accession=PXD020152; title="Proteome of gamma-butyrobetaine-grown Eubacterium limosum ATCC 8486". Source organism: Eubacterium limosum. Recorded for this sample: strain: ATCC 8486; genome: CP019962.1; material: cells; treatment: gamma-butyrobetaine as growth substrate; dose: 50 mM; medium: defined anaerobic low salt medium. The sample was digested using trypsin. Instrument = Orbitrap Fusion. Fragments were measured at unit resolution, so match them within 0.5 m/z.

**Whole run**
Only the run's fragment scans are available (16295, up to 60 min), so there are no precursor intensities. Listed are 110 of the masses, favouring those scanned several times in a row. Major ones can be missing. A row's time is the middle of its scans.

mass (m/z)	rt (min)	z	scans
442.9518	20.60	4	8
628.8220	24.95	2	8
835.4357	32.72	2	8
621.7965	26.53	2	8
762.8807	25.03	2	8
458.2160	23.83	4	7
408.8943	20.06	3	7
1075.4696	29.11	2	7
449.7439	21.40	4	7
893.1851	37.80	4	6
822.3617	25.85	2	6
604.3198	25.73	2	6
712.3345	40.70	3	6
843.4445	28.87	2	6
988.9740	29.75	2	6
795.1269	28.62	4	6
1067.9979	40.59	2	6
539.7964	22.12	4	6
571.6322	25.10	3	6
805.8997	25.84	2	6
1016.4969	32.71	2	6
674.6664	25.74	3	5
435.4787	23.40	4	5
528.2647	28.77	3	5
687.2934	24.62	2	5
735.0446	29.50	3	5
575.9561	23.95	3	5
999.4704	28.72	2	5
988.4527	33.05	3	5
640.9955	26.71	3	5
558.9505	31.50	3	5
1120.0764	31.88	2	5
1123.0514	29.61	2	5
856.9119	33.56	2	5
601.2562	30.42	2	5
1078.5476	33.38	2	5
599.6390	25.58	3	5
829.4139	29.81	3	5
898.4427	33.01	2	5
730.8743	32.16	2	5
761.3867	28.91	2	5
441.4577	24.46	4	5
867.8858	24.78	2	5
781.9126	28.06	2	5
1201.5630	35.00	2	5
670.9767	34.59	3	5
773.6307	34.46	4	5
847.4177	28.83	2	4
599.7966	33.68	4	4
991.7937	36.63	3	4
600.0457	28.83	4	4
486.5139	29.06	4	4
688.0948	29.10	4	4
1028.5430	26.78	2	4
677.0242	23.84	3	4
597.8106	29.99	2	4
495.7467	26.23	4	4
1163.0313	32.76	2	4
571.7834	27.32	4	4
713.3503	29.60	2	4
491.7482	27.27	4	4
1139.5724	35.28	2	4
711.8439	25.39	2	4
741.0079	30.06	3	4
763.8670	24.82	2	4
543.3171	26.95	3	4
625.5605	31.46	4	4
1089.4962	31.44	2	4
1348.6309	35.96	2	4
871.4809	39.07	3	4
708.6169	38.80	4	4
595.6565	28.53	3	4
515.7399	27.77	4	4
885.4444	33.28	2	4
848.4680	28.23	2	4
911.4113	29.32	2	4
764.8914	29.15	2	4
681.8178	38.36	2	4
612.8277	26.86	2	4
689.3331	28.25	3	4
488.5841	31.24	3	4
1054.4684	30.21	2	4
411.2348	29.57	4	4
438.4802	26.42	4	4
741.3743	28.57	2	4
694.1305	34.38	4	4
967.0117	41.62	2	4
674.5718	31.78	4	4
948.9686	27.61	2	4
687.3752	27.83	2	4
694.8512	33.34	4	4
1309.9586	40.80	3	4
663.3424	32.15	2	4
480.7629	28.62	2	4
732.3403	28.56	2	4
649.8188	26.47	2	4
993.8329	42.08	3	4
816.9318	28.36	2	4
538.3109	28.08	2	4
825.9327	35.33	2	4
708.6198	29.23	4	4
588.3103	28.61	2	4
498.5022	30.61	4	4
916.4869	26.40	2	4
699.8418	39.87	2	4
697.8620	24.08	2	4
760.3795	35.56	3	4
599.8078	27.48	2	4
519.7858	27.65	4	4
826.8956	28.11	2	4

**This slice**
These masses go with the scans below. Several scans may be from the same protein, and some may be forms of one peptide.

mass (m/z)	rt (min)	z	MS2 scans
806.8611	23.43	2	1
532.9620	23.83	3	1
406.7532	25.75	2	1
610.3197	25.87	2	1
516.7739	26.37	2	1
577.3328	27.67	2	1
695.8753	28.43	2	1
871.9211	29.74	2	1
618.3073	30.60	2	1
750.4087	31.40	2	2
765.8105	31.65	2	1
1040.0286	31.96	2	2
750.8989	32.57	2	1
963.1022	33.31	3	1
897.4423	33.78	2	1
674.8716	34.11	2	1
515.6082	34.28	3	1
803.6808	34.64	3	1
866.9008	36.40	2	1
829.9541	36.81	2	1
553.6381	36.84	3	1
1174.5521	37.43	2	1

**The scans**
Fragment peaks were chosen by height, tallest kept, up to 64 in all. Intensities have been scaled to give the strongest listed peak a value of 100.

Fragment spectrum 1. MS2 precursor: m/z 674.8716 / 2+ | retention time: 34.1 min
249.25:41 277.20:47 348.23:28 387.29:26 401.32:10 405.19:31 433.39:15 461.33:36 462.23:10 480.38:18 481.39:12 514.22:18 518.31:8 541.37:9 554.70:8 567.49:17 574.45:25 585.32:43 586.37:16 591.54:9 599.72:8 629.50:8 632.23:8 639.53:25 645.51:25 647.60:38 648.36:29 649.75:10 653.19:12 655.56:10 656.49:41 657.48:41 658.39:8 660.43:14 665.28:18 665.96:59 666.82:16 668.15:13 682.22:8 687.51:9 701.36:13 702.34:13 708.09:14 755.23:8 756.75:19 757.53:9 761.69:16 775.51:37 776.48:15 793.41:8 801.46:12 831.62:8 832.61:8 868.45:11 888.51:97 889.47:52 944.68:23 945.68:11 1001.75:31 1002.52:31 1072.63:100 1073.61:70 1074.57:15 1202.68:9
Assignments:
* 405.19 = y3 +EEK
* 518.31 = y4 +L
* 775.51 = y6 +QE
* 888.51 = y7 +I
* 1001.75 = y8 +I
* 1072.63 = y9 +A
* 277.20 = b2 +YI
* 348.23 = b3 +A
* 461.33 = b4 +I
* 574.45 = b5 +I
* 702.34 = b6 +Q
* 831.62 = b7 +E
* 944.68 = b8 +L
* 1202.68 = b10 +EE
* 249.25 = a2
* 433.39 = a4
* 665.96 = parent-H2O 2+
* 462.23 = b4 M+1
* 776.48 = y6 M+1
* 889.47 = y7 M+1
* 945.68 = b8 M+1
Assignment: YIAIIQELEEK
Confidence: very strong
Other possibilities: none
Protein: RNA helicase (B2M23_07370, A0AAC9QTJ7)

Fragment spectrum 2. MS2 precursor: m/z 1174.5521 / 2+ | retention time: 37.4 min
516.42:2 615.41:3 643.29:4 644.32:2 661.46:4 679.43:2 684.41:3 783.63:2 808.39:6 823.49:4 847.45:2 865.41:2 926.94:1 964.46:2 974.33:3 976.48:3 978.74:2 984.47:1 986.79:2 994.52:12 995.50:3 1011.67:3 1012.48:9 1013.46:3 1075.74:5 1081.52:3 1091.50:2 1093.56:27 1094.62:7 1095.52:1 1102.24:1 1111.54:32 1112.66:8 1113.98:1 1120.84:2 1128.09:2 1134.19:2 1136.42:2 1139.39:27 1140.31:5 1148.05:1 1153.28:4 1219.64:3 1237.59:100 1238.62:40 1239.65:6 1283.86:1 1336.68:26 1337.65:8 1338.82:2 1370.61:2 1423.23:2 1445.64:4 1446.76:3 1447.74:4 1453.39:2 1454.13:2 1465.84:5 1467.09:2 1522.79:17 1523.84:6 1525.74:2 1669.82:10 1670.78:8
Assignments:
* 823.49 = y7
* 1011.67 = y9 +GM
* 1237.59 = y11 +PE
* 1336.68 = y12 +V
* 1465.84 = y13 +E
* 1522.79 = y14 +G
* 1669.82 = y15 +F
* 1081.52 = y19 2+
* 679.43 = b6
* 1012.48 = b9 +FGE
* 1111.54 = b10 +V
* 1337.65 = b12 +PE
* 1525.74 = b14 +GM
* 1219.64 = y11-H2O
* 1447.74 = y13-H2O
* 661.46 = b6-H2O
* 808.39 = b7-H2O
* 865.41 = b8-H2O
* 1093.56 = b10-H2O
* 994.52 = b9-H2O or y9-NH3
* 1013.46 = b9 M+1
* 1094.62 = b10-H2O M+1
* 1112.66 = b10 M+1
* 1238.62 = y11 M+1
* 1338.82 = b12 M+1
* 1523.84 = y14 M+1
* 1670.78 = y15 M+1
Assignment: SVYESIFGEVPEGMDDYAVLK
Confidence: strong
Other possibilities: none
Protein: Threonine synthase (B2M23_13930, A0AAC9W3S3)

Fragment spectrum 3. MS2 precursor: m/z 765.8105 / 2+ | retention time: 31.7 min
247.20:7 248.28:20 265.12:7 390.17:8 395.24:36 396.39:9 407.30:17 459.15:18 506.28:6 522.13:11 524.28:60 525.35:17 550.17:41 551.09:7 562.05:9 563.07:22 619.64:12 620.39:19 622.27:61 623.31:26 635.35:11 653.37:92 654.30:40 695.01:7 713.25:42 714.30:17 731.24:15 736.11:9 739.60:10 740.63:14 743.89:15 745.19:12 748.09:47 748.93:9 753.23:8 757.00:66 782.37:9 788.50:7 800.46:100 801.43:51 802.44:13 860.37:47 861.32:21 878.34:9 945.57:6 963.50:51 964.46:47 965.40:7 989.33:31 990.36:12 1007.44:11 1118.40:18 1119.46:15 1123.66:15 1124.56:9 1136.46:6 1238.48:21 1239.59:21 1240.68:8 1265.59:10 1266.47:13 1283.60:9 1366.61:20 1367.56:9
Assignments:
* 248.28 = y2 +TK
* 395.24 = y3 +F
* 524.28 = y4 +E
* 653.37 = y5 +E
* 800.46 = y6 +F
* 963.50 = y7 +Y
* 1123.66 = y8 +C[Carbamidomethyl]
* 1238.48 = y9 +D
* 731.24 = b5
* 878.34 = b6 +F
* 1007.44 = b7 +E
* 1136.46 = b8 +E
* 1283.60 = b9 +F
* 506.28 = y4-H2O
* 635.35 = y5-H2O
* 945.57 = y7-H2O
* 390.17 = b3-H2O
* 550.17 = b4-H2O
* 713.25 = b5-H2O
* 860.37 = b6-H2O
* 989.33 = b7-H2O
* 1118.40 = b8-H2O
* 1265.59 = b9-H2O
* 1366.61 = b10-H2O
* 265.12 = a2
* 757.00 = parent-H2O 2+
* 396.39 = y3 M+1
* 525.35 = y4 M+1
* 551.09 = b4-H2O M+1
* 654.30 = y5 M+1
* 714.30 = b5-H2O M+1
* 801.43 = y6 M+1
* 861.32 = b6-H2O M+1
* 990.36 = b7-H2O M+1
* 1119.46 = b8-H2O M+1
* 1124.56 = y8 M+1
* 1367.56 = b10-H2O M+1
Assignment: EYDC[Carbamidomethyl]YFEEFTK
Confidence: very strong
Other possibilities: none
Protein: Uncharacterized protein (B2M23_11400, A0AAC9QV54)

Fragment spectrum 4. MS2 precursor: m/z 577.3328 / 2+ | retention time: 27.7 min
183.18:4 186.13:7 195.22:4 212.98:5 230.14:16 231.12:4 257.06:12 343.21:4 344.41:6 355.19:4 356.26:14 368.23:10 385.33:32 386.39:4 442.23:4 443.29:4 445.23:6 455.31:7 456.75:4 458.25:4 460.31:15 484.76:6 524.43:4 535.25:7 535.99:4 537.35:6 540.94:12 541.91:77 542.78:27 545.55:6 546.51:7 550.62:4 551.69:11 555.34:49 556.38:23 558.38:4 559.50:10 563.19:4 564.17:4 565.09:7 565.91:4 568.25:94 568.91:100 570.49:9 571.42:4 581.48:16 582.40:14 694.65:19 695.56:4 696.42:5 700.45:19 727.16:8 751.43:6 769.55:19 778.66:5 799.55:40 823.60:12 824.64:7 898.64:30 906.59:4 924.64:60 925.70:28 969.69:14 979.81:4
Assignments:
* 385.33 = y3 +PLR
* 581.48 = y5 +PV
* 694.65 = y6 +I
* 823.60 = y7 +E
* 924.64 = y8 +T
* 230.14 = b2 +TQ
* 460.31 = b4 +TE
* 769.55 = b7 +IPV
* 368.23 = y3-NH3
* 906.59 = y8-H2O
* 442.23 = b4-H2O
* 555.34 = b5-H2O
* 751.43 = b7-H2O
* 568.25 = parent-H2O 2+
* 386.39 = y3 M+1
* 695.56 = y6 M+1
* 824.64 = y7 M+1
* 925.70 = y8 M+1
Assignment: TQTEIPVPLR
Confidence: very strong
Other possibilities: none
Protein: Threonine synthase (B2M23_13930, A0AAC9W3S3)

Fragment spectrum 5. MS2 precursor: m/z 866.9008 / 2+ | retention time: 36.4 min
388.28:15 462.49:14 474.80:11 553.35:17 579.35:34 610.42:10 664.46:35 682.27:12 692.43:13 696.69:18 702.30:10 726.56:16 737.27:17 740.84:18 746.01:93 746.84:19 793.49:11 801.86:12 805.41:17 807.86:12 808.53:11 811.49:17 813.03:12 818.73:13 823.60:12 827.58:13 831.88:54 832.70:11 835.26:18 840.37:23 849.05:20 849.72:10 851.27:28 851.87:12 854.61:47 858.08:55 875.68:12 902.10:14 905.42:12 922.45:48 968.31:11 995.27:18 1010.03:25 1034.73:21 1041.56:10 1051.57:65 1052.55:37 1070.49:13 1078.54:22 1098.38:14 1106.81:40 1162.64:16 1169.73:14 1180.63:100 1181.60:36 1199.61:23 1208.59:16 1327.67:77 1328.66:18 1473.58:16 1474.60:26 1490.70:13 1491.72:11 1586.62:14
Assignments:
* 579.35 = y5
* 692.43 = y6 +L
* 922.45 = y8 +DD
* 1051.57 = y9 +E
* 1180.63 = y10 +E
* 1327.67 = y11 +F
* 664.46 = y11 2+
* 1490.70 = y12 +Y
* 746.01 = y12 2+
* 553.35 = b4
* 682.27 = b5 +E
* 811.49 = b6 +E
* 1041.56 = b8 +DD
* 1473.58 = b12
* 1586.62 = b13 +L
* 388.28 = b3-H2O
* 793.49 = b6-H2O or y13-H2O 2+
* 858.08 = parent-H2O 2+
* 1052.55 = y9 M+1
* 1181.60 = y10 M+1
* 1328.66 = y11 M+1
* 1491.72 = y12 M+1
Assignment: ELYFEEDDLDGFLK
Confidence: very strong
Other possibilities: none
Protein: Glyoxalase (B2M23_09320, A0AAC9QUA4)

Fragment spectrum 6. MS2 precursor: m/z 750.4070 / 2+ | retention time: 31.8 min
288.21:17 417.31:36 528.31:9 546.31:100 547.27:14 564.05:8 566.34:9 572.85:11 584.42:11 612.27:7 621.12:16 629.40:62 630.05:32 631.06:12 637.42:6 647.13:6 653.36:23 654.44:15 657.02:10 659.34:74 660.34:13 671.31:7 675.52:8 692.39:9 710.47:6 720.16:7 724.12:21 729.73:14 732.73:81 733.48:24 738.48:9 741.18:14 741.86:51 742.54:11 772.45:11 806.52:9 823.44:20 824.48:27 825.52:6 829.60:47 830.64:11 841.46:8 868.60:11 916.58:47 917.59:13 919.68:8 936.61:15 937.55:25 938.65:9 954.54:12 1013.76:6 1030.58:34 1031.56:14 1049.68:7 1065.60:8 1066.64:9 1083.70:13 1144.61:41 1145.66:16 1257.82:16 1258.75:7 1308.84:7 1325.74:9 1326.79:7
Assignments:
* 288.21 = y2 +LR
* 417.31 = y3 +E
* 546.31 = y4 +E
* 659.34 = y5 +I
* 772.45 = y6 +L
* 829.60 = y7 +G
* 916.58 = y8 +S
* 1030.58 = y9 +N
* 1144.61 = y10 +N
* 572.85 = y10 2+
* 1257.82 = y11 +L
* 629.40 = y11 2+
* 584.42 = b5
* 671.31 = b6 +S
* 841.46 = b8 +GL
* 954.54 = b9 +I
* 1083.70 = b10 +E
* 1325.74 = b12 +EL
* 528.31 = y4-H2O
* 566.34 = b5-H2O
* 653.36 = b6-H2O
* 710.47 = b7-H2O
* 823.44 = b8-H2O
* 824.48 = b8-NH3
* 936.61 = b9-H2O
* 937.55 = b9-NH3
* 1065.60 = b10-H2O
* 1066.64 = b10-NH3
* 1308.84 = b12-NH3
* 741.86 = parent-H2O 2+
* 547.27 = y4 M+1
* 660.34 = y5 M+1
* 825.52 = b8-NH3 M+1
* 830.64 = y7 M+1
* 917.59 = y8 M+1
* 938.65 = b9-NH3 M+1
* 1031.56 = y9 M+1
* 1145.66 = y10 M+1
* 1258.75 = y11 M+1
* 1326.79 = b12 M+1
Assignment: EILNNSGLIEELR
Confidence: very strong
Other possibilities: none
Protein: Threonine synthase (B2M23_13930, A0AAC9W3S3)

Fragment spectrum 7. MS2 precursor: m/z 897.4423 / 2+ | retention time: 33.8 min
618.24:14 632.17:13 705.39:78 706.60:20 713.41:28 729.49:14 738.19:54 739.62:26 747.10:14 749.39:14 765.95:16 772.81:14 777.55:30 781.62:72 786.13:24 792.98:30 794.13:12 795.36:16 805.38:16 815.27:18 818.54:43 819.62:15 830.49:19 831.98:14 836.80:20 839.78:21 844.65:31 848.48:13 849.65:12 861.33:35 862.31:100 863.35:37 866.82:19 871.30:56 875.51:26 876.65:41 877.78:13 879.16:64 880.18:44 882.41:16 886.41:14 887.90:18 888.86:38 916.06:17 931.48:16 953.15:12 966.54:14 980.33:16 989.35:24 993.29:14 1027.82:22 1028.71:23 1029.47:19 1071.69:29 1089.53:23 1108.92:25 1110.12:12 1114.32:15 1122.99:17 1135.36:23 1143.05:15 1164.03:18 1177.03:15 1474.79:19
Assignments:
* 618.24 = y5
* 705.39 = y6 +S
* 818.54 = y7 +I
* 931.48 = y8 +L
* 1474.79 = y13
* 738.19 = y13 2+
* 781.62 = y14 2+ +S
* 1089.53 = b10
* 888.86 = parent-H2O 2+
* 819.62 = y7 M+1
Assignment: TMSPSMDILISSNLER
Confidence: strong
Other possibilities: none
Protein: Threonine synthase (B2M23_13930, A0AAC9W3S3)

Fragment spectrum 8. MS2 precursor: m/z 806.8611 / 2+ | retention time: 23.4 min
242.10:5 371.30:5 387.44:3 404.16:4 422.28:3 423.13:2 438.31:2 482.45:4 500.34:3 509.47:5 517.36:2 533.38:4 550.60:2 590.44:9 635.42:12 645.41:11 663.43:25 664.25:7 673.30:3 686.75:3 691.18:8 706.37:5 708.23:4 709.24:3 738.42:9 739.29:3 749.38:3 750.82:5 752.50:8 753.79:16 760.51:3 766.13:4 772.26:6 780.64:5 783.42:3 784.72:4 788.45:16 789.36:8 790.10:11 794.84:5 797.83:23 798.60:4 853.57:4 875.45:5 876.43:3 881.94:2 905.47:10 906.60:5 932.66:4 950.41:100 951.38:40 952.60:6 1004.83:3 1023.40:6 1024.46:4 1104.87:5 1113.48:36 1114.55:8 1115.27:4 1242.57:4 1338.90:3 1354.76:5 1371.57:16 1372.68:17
Assignments:
* 438.31 = y3 +YQK
* 738.42 = y7
* 950.41 = y9 +PD
* 1113.48 = y10 +Y
* 1242.57 = y11 +E
* 1371.57 = y12 +E
* 242.10 = b2 +LQ
* 371.30 = b3 +E
* 500.34 = b4 +E
* 663.43 = b5 +Y
* 760.51 = b6 +P
* 875.45 = b7 +D
* 645.41 = b5-H2O
* 635.42 = a5
* 797.83 = parent-H2O 2+
* 739.29 = y7 M+1
* 876.43 = b7 M+1
* 951.38 = y9 M+1
* 1114.55 = y10 M+1
* 1372.68 = y12 M+1
Assignment: LQEEYPDGGDAYQK
Confidence: very strong
Other possibilities: none
Protein: Uncharacterized protein (B2M23_11400, A0AAC9QV54)

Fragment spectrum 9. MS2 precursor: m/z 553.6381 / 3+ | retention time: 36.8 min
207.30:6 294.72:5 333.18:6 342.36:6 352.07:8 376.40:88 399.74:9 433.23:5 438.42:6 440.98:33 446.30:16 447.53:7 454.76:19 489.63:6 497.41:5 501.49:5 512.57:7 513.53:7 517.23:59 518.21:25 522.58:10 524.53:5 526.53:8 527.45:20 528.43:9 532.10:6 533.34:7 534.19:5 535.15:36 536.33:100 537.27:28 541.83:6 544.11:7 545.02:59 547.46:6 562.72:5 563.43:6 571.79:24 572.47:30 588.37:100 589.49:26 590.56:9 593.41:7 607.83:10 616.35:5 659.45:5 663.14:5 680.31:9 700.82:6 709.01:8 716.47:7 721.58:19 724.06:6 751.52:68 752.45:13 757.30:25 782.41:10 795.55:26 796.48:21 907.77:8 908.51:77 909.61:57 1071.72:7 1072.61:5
Assignments:
* 446.30 = y4
* 517.23 = y5 +A
* 588.37 = y6 +A
* 294.72 = y6 2+
* 751.52 = y7 +Y
* 376.40 = y7 2+
* 438.42 = b4
* 680.31 = b6 +LE
* 795.55 = b7 +D
* 908.51 = b8 +L
* 454.76 = b8 2+
* 1071.72 = b9 +Y
* 536.33 = b9 2+
* 571.79 = b10 2+ +A
* 721.58 = b13 2+ +ADL
* 757.30 = b14 2+ +A
* 533.34 = b5-H2O
* 527.45 = b9-H2O 2+
* 518.21 = y5 M+1
* 589.49 = y6 M+1
* 752.45 = y7 M+1
* 909.61 = b8 M+1
* 1072.61 = b9 M+1
Assignment: LPQVLEDLYAADLAK
Confidence: very strong
Other possibilities: none
Protein: Secondary thiamine-phosphate synthase enzyme YjbQ (B2M23_00690, A0AAC9W1R0)

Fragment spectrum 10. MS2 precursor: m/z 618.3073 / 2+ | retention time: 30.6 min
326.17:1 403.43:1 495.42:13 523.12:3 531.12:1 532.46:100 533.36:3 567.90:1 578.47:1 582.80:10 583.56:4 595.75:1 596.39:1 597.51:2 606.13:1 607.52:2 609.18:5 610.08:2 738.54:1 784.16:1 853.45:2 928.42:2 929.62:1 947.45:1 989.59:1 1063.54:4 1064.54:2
Assignments:
* 1063.54 = y9
* 532.46 = y9 2+
* 928.42 = b9-H2O
* 1064.54 = y9 M+1
Assignment: TAPIDMGFIDR
Confidence: very strong
Other possibilities: none
Protein: BMC domain-containing protein (B2M23_09580, A0A0U3E633)

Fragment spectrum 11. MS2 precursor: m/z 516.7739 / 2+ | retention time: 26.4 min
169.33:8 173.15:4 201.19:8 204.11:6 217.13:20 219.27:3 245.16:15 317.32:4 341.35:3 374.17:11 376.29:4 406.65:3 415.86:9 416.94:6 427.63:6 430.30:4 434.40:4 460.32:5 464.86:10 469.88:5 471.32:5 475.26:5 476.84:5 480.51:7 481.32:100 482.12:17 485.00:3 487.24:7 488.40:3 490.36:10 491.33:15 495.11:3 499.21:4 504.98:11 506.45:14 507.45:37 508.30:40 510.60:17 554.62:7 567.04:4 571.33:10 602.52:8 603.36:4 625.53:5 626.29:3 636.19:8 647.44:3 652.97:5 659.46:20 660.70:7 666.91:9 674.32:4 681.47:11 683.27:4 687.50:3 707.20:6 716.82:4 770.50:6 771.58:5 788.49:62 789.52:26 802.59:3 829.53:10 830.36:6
Assignments:
* 204.11 = y2 +GK
* 317.32 = y3 +I
* 430.30 = y4 +L
* 602.52 = y6 +GD
* 659.46 = y7 +G
* 788.49 = y8 +E
* 245.16 = b2 +LM
* 374.17 = b3 +E
* 603.36 = b6 +GGD
* 829.53 = b8 +LI
* 770.50 = y8-H2O
* 217.13 = a2
* 507.45 = parent-H2O 2+
* 789.52 = y8 M+1
* 830.36 = b8 M+1
Assignment: LMEGGDLIGK
Confidence: very strong
Other possibilities: none
Protein: RNA helicase (B2M23_07370, A0AAC9QTJ7)

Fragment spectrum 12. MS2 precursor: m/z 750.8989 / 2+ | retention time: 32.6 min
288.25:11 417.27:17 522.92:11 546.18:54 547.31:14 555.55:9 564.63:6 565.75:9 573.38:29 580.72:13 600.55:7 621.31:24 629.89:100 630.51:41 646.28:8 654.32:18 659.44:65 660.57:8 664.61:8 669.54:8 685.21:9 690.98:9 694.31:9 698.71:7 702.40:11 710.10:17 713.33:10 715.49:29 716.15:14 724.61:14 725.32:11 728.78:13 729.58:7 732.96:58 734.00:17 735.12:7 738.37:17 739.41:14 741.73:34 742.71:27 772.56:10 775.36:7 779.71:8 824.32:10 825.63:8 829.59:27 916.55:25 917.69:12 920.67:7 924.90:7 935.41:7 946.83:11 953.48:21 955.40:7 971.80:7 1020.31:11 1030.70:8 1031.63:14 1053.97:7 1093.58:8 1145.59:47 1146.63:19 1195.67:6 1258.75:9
Compared with scan 6, this peptide measures about 0.98 Da heavier. Recurring here: scan 6's y2, y3, y4, y5, y6, y7, y8 and y11 2+.
Assignments:
* 288.25 = y2 +LR
* 417.27 = y3 +E
* 546.18 = y4 +E
* 659.44 = y5 +I
* 772.56 = y6 +L
* 829.59 = y7 +G
* 916.55 = y8 +S
* 1031.63 = y9 +N[Deamidated]
* 1145.59 = y10 +N
* 573.38 = y10 2+
* 1258.75 = y11 +L
* 629.89 = y11 2+
* 955.40 = b9
* 654.32 = b6-H2O
* 1195.67 = b11-H2O
* 741.73 = parent-H2O 2+
* 547.31 = y4 M+1
* 660.57 = y5 M+1
* 917.69 = y8 M+1
* 1146.63 = y10 M+1
Assignment: EILNN[Deamidated]SGLIEELR
Confidence: moderate
Other possibilities: EILN[Deamidated]NSGLIEELR (very weak)
Too few site-determining ions to place the modification firmly.
Protein: Threonine synthase (B2M23_13930, A0AAC9W3S3)

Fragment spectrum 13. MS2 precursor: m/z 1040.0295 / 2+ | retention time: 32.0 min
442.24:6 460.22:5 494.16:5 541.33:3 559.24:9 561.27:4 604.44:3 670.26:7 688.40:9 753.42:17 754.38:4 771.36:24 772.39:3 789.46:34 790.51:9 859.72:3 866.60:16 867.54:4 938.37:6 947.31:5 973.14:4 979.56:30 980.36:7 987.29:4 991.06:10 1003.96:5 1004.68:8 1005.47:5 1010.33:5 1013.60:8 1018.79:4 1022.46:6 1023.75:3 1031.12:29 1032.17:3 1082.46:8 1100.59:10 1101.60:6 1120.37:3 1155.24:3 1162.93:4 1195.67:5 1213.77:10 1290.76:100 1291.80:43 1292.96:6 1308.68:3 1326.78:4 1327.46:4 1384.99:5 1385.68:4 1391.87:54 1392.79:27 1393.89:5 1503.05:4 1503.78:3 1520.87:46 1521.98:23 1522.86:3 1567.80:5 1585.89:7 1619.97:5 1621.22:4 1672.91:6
Assignments:
* 753.42 = y7
* 866.60 = y8 +L
* 979.56 = y9 +I
* 1290.76 = y12 +PTI
* 1391.87 = y13 +T
* 1520.87 = y14 +E
* 1619.97 = y15 +V
* 1004.68 = y19 2+
* 460.22 = b5
* 559.24 = b6 +V
* 688.40 = b7 +E
* 789.46 = b8 +T
* 1100.59 = b11 +PTI
* 1213.77 = b12 +I
* 1326.78 = b13 +L
* 1585.89 = b16 +STA
* 1672.91 = b17 +S
* 1503.78 = y14-NH3
* 442.24 = b5-H2O
* 541.33 = b6-H2O
* 670.26 = b7-H2O
* 771.36 = b8-H2O
* 1195.67 = b12-H2O
* 1308.68 = b13-H2O
* 1567.80 = b16-H2O
* 1031.12 = parent-H2O 2+
* 754.38 = y7 M+1
* 790.51 = b8 M+1
* 867.54 = y8 M+1
* 980.36 = y9 M+1
* 1101.60 = b11 M+1
* 1291.80 = y12 M+1
* 1392.79 = y13 M+1
* 1521.98 = y14 M+1
Assignment: ADTGDVETPTIILSTASPYK
Confidence: very strong
Other possibilities: none
Protein: Threonine synthase (B2M23_13930, A0AAC9W3S3)

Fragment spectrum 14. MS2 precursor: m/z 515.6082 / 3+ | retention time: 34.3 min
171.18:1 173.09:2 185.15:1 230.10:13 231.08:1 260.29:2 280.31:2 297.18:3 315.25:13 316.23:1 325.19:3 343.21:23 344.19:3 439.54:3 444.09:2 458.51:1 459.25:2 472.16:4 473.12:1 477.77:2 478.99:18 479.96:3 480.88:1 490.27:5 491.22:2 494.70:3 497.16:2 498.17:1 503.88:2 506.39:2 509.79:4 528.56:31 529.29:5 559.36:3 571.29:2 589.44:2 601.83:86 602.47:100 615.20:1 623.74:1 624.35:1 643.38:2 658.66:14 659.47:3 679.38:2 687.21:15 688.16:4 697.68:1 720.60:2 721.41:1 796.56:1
Assignments:
* 260.29 = y2 +IK
* 478.99 = y8 2+
* 528.56 = y9 2+ +V
* 601.83 = y10 2+ +F
* 658.66 = y11 2+ +L
* 687.21 = y12 2+ +G
* 230.10 = b3 +DGG
* 343.21 = b4 +L
* 490.27 = b5 +F
* 325.19 = b4-H2O
* 472.16 = b5-H2O
* 571.29 = b6-H2O
* 315.25 = a4
* 509.79 = parent-H2O 3+
* 473.12 = b5-H2O M+1
* 491.22 = b5 M+1
Assignment: DGGLFVPSFIHDIK
Confidence: strong
Other possibilities: none
Protein: Threonine synthase (B2M23_13930, A0AAC9W3S3)

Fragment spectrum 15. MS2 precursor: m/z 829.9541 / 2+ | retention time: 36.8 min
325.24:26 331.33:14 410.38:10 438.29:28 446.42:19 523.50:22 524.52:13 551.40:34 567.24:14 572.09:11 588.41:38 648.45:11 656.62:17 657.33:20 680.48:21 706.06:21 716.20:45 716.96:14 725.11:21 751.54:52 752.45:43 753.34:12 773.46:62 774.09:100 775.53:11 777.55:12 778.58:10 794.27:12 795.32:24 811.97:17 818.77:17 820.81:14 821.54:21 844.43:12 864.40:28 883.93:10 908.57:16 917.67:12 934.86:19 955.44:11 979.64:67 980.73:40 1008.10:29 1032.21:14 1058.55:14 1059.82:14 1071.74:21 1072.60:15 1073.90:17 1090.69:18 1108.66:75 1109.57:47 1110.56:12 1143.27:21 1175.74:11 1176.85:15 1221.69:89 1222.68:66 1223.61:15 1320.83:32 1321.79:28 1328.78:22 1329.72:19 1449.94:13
Same neutral mass as scan 9, in a different charge state and at about the same time. The peaks in common include that scan's b4, b6, b8, b9, y4, y6 and y7.
Assignments:
* 331.33 = y3 +LAK
* 446.42 = y4 +D
* 588.41 = y6 +AA
* 751.54 = y7 +Y
* 979.64 = y9 +DL
* 1108.66 = y10 +E
* 1221.69 = y11 +L
* 1320.83 = y12 +V
* 725.11 = y13 2+ +Q
* 773.46 = y14 2+ +P
* 438.29 = b4
* 551.40 = b5 +L
* 680.48 = b6 +E
* 908.57 = b8 +DL
* 1071.74 = b9 +Y
* 1328.78 = b12 +AAD
* 777.55 = b7-H2O
* 410.38 = a4
* 523.50 = a5
* 980.73 = y9 M+1
* 1072.60 = b9 M+1
* 1109.57 = y10 M+1
* 1222.68 = y11 M+1
* 1321.79 = y12 M+1
* 1329.72 = b12 M+1
Assignment: LPQVLEDLYAADLAK
Confidence: very strong
Other possibilities: none
Protein: Secondary thiamine-phosphate synthase enzyme YjbQ (B2M23_00690, A0AAC9W1R0)

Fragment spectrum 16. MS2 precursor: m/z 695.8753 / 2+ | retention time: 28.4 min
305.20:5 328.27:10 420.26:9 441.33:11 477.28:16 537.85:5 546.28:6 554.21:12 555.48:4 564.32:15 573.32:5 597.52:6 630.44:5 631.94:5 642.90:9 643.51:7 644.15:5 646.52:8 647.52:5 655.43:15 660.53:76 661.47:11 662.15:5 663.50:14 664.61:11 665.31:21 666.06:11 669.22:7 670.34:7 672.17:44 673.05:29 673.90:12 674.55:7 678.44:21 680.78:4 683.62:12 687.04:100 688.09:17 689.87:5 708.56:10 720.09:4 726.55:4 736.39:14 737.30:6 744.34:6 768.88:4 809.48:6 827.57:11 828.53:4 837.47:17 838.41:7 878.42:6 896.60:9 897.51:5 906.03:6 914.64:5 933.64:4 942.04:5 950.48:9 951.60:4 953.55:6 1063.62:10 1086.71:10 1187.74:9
Assignments:
* 305.20 = y3 +TGK
* 420.26 = y4 +D
* 477.28 = y5 +G
* 564.32 = y6 +S
* 665.31 = y7 +T
* 736.39 = y8 +A
* 837.47 = y9 +T
* 950.48 = y10 +L
* 1063.62 = y11 +I
* 328.27 = b3 +DIV
* 441.33 = b4 +I
* 655.43 = b6 +LT
* 726.55 = b7 +A
* 827.57 = b8 +T
* 914.64 = b9 +S
* 1086.71 = b11 +GD
* 1187.74 = b12 +T
* 546.28 = y6-H2O
* 708.56 = b7-H2O
* 809.48 = b8-H2O
* 896.60 = b9-H2O
* 953.55 = b10-H2O
* 687.04 = parent-H2O 2+
* 737.30 = y8 M+1
* 828.53 = b8 M+1
* 838.41 = y9 M+1
* 897.51 = b9-H2O M+1
* 951.60 = y10 M+1
Assignment: DIVILTATSGDTGK
Confidence: very strong
Other possibilities: none
Protein: Threonine synthase (B2M23_13930, A0AAC9W3S3)

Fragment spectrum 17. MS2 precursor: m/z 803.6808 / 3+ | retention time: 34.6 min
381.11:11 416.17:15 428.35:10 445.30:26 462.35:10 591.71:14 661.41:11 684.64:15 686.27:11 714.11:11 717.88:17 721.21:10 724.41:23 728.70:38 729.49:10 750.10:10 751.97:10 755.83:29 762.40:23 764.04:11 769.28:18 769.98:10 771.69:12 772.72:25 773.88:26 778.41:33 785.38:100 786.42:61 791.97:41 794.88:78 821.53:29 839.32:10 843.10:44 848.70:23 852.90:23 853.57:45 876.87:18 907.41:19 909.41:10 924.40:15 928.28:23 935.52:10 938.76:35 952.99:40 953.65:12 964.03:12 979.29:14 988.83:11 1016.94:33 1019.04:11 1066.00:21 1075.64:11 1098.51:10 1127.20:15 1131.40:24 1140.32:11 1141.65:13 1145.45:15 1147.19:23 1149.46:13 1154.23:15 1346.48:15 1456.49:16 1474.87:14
Assignments:
* 979.29 = y7
* 1346.48 = y10 +GYF
* 938.76 = y15 2+
* 1147.19 = y19 2+
* 445.30 = b4
* 852.90 = b15 2+
* 686.27 = y5-NH3
* 928.28 = b9-H2O
Assignment: NSWGSGWGNDGYFYLSYYDR isolated at M+2
Confidence: very weak
Other possibilities: none
Protein: Lectin like domain-containing protein (PTZ04_13110, A0ABT5US26), if the peptide is right

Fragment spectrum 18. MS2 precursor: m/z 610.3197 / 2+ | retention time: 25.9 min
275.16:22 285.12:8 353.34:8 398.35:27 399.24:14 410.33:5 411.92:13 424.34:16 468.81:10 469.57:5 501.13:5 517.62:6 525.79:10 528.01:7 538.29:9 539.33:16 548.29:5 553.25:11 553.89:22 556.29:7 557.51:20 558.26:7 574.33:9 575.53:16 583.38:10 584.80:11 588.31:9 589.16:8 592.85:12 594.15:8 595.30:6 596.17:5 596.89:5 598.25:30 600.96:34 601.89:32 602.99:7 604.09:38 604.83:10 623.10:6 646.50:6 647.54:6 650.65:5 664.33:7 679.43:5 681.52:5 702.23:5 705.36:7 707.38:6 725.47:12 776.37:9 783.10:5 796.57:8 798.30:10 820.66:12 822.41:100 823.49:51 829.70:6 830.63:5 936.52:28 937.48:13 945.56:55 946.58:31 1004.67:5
Assignments:
* 424.34 = y3 +YNK
* 539.33 = y4 +D
* 725.47 = y6 +SV
* 822.41 = y7 +P
* 411.92 = y7 2+
* 936.52 = y8 +N
* 468.81 = y8 2+
* 553.89 = y10 2+ +GL
* 398.35 = b4
* 681.52 = b7 +PSV
* 796.57 = b8 +D
* 707.38 = y6-H2O
* 600.96 = parent-H2O 2+
* 823.49 = y7 M+1
* 937.48 = y8 M+1
Assignment: LGLNPSVDYNK
Confidence: very strong
Other possibilities: none
Protein: BMC domain-containing protein (B2M23_09580, A0A0U3E633)

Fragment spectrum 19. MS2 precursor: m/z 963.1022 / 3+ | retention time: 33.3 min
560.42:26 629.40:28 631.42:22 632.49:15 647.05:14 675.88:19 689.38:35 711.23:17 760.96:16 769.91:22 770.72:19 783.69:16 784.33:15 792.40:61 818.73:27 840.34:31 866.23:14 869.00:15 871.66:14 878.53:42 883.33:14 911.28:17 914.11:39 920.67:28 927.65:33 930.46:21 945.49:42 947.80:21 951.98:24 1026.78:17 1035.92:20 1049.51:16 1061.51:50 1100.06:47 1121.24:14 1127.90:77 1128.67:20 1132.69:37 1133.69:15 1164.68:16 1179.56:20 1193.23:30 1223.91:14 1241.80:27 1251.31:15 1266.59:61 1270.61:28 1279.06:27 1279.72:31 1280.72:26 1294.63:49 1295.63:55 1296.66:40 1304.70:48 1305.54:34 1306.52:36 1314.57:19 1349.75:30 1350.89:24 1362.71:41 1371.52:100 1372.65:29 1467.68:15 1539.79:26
Assignments:
* 560.42 = y6
* 689.38 = y7 +E
* 818.73 = y8 +E
* 947.80 = y9 +E
* 1061.51 = y10 +N
* 1132.69 = y11 +A
* 647.05 = y12 2+ +C[Carbamidomethyl]
* 1349.75 = y13 +G
* 711.23 = y14 2+ +A
* 792.40 = y15 2+ +Y
* 866.23 = y16 2+ +F
* 1127.90 = y21 2+
* 1193.23 = y22 2+ +M
* 1266.59 = y23 2+ +F
* 1304.70 = b11
* 1467.68 = b12 +Y
* 769.91 = b13 2+ +A
* 878.53 = b15 2+ +GC[Carbamidomethyl]
* 914.11 = b16 2+ +A
* 1035.92 = b18 2+ +NE
* 1100.06 = b19 2+ +E
* 1164.68 = b20 2+ +E
* 1279.06 = b23 2+ +TAG
* 1371.52 = b25 2+ +AI
* 930.46 = y9-NH3
* 760.96 = b13-H2O 2+
* 1241.80 = b22-H2O 2+
* 1133.69 = y11 M+1
* 1305.54 = b11 M+1
* 1350.89 = y13 M+1
Assignment: ELLFMGDDHVFYAGC[Carbamidomethyl]ANEEETAGAIK
Confidence: very strong
Other possibilities: none
Protein: Threonine synthase (B2M23_13930, A0AAC9W3S3)

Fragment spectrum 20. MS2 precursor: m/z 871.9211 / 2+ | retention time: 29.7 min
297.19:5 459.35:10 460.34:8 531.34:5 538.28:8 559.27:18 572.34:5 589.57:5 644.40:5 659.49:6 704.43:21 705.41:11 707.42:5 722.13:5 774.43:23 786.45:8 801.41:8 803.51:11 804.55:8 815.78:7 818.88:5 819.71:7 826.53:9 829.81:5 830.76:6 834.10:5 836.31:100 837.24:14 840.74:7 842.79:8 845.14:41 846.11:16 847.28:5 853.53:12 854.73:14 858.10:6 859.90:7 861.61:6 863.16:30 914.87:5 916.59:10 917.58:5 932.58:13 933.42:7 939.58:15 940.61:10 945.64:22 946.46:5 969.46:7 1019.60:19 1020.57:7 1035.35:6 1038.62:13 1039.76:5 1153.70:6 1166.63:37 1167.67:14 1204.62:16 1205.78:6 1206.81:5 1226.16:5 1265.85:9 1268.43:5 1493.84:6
Assignments:
* 459.35 = y4
* 572.34 = y5 +I
* 659.49 = y6 +S
* 774.43 = y7 +N[Deamidated]
* 932.58 = y9 +SA
* 1019.60 = y10 +S
* 1166.63 = y11 +F
* 1265.85 = y12 +V
* 969.46 = b9
* 297.19 = b3-H2O
* 559.27 = b5-H2O
* 707.42 = b6-NH3
* 1153.70 = b11-H2O
* 1493.84 = b14-H2O
* 863.16 = parent-H2O 2+
* 933.42 = y9 M+1
* 1020.57 = y10 M+1
* 1167.67 = y11 M+1
Assignment: EQGYVFSSAN[Deamidated]SINIGR
Confidence: very strong
Other possibilities: none
Protein: Threonine synthase (B2M23_13930, A0AAC9W3S3)

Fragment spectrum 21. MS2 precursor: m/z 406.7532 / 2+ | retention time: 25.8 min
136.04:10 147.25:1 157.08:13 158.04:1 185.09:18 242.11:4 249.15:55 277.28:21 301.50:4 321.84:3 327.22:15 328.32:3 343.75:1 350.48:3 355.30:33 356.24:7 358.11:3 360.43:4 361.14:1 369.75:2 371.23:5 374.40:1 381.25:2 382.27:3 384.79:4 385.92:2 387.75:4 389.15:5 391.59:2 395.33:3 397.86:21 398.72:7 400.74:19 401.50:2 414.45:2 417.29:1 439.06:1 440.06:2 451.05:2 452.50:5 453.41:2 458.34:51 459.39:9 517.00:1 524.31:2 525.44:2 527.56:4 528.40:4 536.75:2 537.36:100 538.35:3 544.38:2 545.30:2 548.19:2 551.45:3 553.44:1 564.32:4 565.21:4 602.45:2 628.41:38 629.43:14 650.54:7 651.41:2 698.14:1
Assignments:
* 458.34 = y4
* 628.41 = y6 +GL
* 185.09 = b2 +AI
* 242.11 = b3 +G
* 355.30 = b4 +L
* 551.45 = b6 +PV
* 277.28 = y5-H2O 2+
* 327.22 = a4
* 157.08 = y1-H2O or a2
* 397.86 = parent-H2O 2+
* 356.24 = b4 M+1
* 459.39 = y4 M+1
* 629.43 = y6 M+1
Assignment: AIGLPVSR
Confidence: very strong
Other possibilities: none
Protein: Threonine synthase (B2M23_13930, A0AAC9W3S3)

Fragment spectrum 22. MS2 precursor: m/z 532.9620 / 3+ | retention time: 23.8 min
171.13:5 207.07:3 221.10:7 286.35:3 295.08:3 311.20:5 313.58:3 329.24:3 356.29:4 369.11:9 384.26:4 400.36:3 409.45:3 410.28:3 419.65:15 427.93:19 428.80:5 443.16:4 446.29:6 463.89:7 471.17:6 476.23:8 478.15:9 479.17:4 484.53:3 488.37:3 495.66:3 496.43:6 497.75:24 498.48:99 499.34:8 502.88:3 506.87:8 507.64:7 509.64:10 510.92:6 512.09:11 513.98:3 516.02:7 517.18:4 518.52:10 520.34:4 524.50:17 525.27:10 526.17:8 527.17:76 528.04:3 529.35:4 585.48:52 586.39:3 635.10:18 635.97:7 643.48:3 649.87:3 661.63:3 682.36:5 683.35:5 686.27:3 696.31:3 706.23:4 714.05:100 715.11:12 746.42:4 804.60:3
Assignments:
* 512.09 = y4
* 427.93 = y8 2+
* 478.15 = y9 2+ +T
* 585.48 = y11 2+ +TI
* 635.10 = y12 2+ +V
* 714.05 = y14 2+ +SA
* 509.64 = y15 3+ +V
* 171.13 = b2 +AV
* 329.24 = b4 +SA
* 529.35 = b6 +VT
* 682.36 = y6-H2O
* 311.20 = b4-H2O
* 527.17 = parent-H2O 3+
Assignment: AVSAVTITPGSTVHTR
Confidence: very strong
Other possibilities: none
Protein: Lectin like domain-containing protein (PTZ04_13110, A0ABT5US26)

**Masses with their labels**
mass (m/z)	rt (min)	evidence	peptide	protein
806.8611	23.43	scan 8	LQEEYPDGGDAYQK	Uncharacterized protein (A0AAC9QV54)
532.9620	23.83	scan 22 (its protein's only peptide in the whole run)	AVSAVTITPGSTVHTR	Lectin like domain-containing protein (A0ABT5US26) (rests on one peptide)
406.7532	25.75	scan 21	AIGLPVSR	Threonine synthase (A0AAC9W3S3)
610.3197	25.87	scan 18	LGLNPSVDYNK	BMC domain-containing protein (A0A0U3E633)
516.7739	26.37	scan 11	LMEGGDLIGK	RNA helicase (A0AAC9QTJ7)
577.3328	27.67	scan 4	TQTEIPVPLR	Threonine synthase (A0AAC9W3S3)
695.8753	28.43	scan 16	DIVILTATSGDTGK	Threonine synthase (A0AAC9W3S3)
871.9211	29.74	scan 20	EQGYVFSSAN[Deamidated]SINIGR	Threonine synthase (A0AAC9W3S3)
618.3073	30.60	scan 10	TAPIDMGFIDR	BMC domain-containing protein (A0A0U3E633)
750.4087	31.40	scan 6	EILNNSGLIEELR	Threonine synthase (A0AAC9W3S3)
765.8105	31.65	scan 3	EYDC[Carbamidomethyl]YFEEFTK	Uncharacterized protein (A0AAC9QV54)
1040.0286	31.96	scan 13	ADTGDVETPTIILSTASPYK	Threonine synthase (A0AAC9W3S3)
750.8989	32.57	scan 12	EILNN[Deamidated]SGLIEELR (site uncertain)	Threonine synthase (A0AAC9W3S3)
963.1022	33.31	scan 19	ELLFMGDDHVFYAGC[Carbamidomethyl]ANEEETAGAIK	Threonine synthase (A0AAC9W3S3)
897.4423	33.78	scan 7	TMSPSMDILISSNLER	Threonine synthase (A0AAC9W3S3)
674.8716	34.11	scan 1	YIAIIQELEEK	RNA helicase (A0AAC9QTJ7)
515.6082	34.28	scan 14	DGGLFVPSFIHDIK	Threonine synthase (A0AAC9W3S3)
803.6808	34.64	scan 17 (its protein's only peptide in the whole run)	NSWGSGWGNDGYFYLSYYDR isolated at M+2 (only a guess)	Lectin like domain-containing protein (A0ABT5US26), if the peptide is right (rests on one peptide)
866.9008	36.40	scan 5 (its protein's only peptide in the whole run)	ELYFEEDDLDGFLK	Glyoxalase (A0AAC9QUA4) (rests on one peptide)
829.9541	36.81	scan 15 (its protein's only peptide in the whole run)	LPQVLEDLYAADLAK	Secondary thiamine-phosphate synthase enzyme YjbQ (A0AAC9W1R0) (rests on one peptide)
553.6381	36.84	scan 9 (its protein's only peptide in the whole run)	LPQVLEDLYAADLAK	Secondary thiamine-phosphate synthase enzyme YjbQ (A0AAC9W1R0) (rests on one peptide)
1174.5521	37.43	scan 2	SVYESIFGEVPEGMDDYAVLK	Threonine synthase (A0AAC9W3S3)

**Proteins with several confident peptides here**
- Scans 1 and 11: 2 peptides of RNA helicase (B2M23_07370, A0AAC9QTJ7). These scans cover residues 35-44 and 398-408 of its 547 residues.
- Scans 2, 4, 6, 7, 12, 13, 14, 16, 19, 20 and 21: 10 peptides of Threonine synthase (B2M23_13930, A0AAC9W3S3). These scans cover residues 28-41, 136-149, 206-234, 281-288, 317-332, 363-388, 414-433, 437-457 and 463-472 of its 500 residues.
- Scans 3 and 8: 2 peptides of Uncharacterized protein (B2M23_11400, A0AAC9QV54). These scans cover residues 44-68 of its 113 residues.
- Scans 10 and 18: 2 peptides of BMC domain-containing protein (B2M23_09580, A0A0U3E633). These scans cover residues 43-53 and 77-87 of its 126 residues.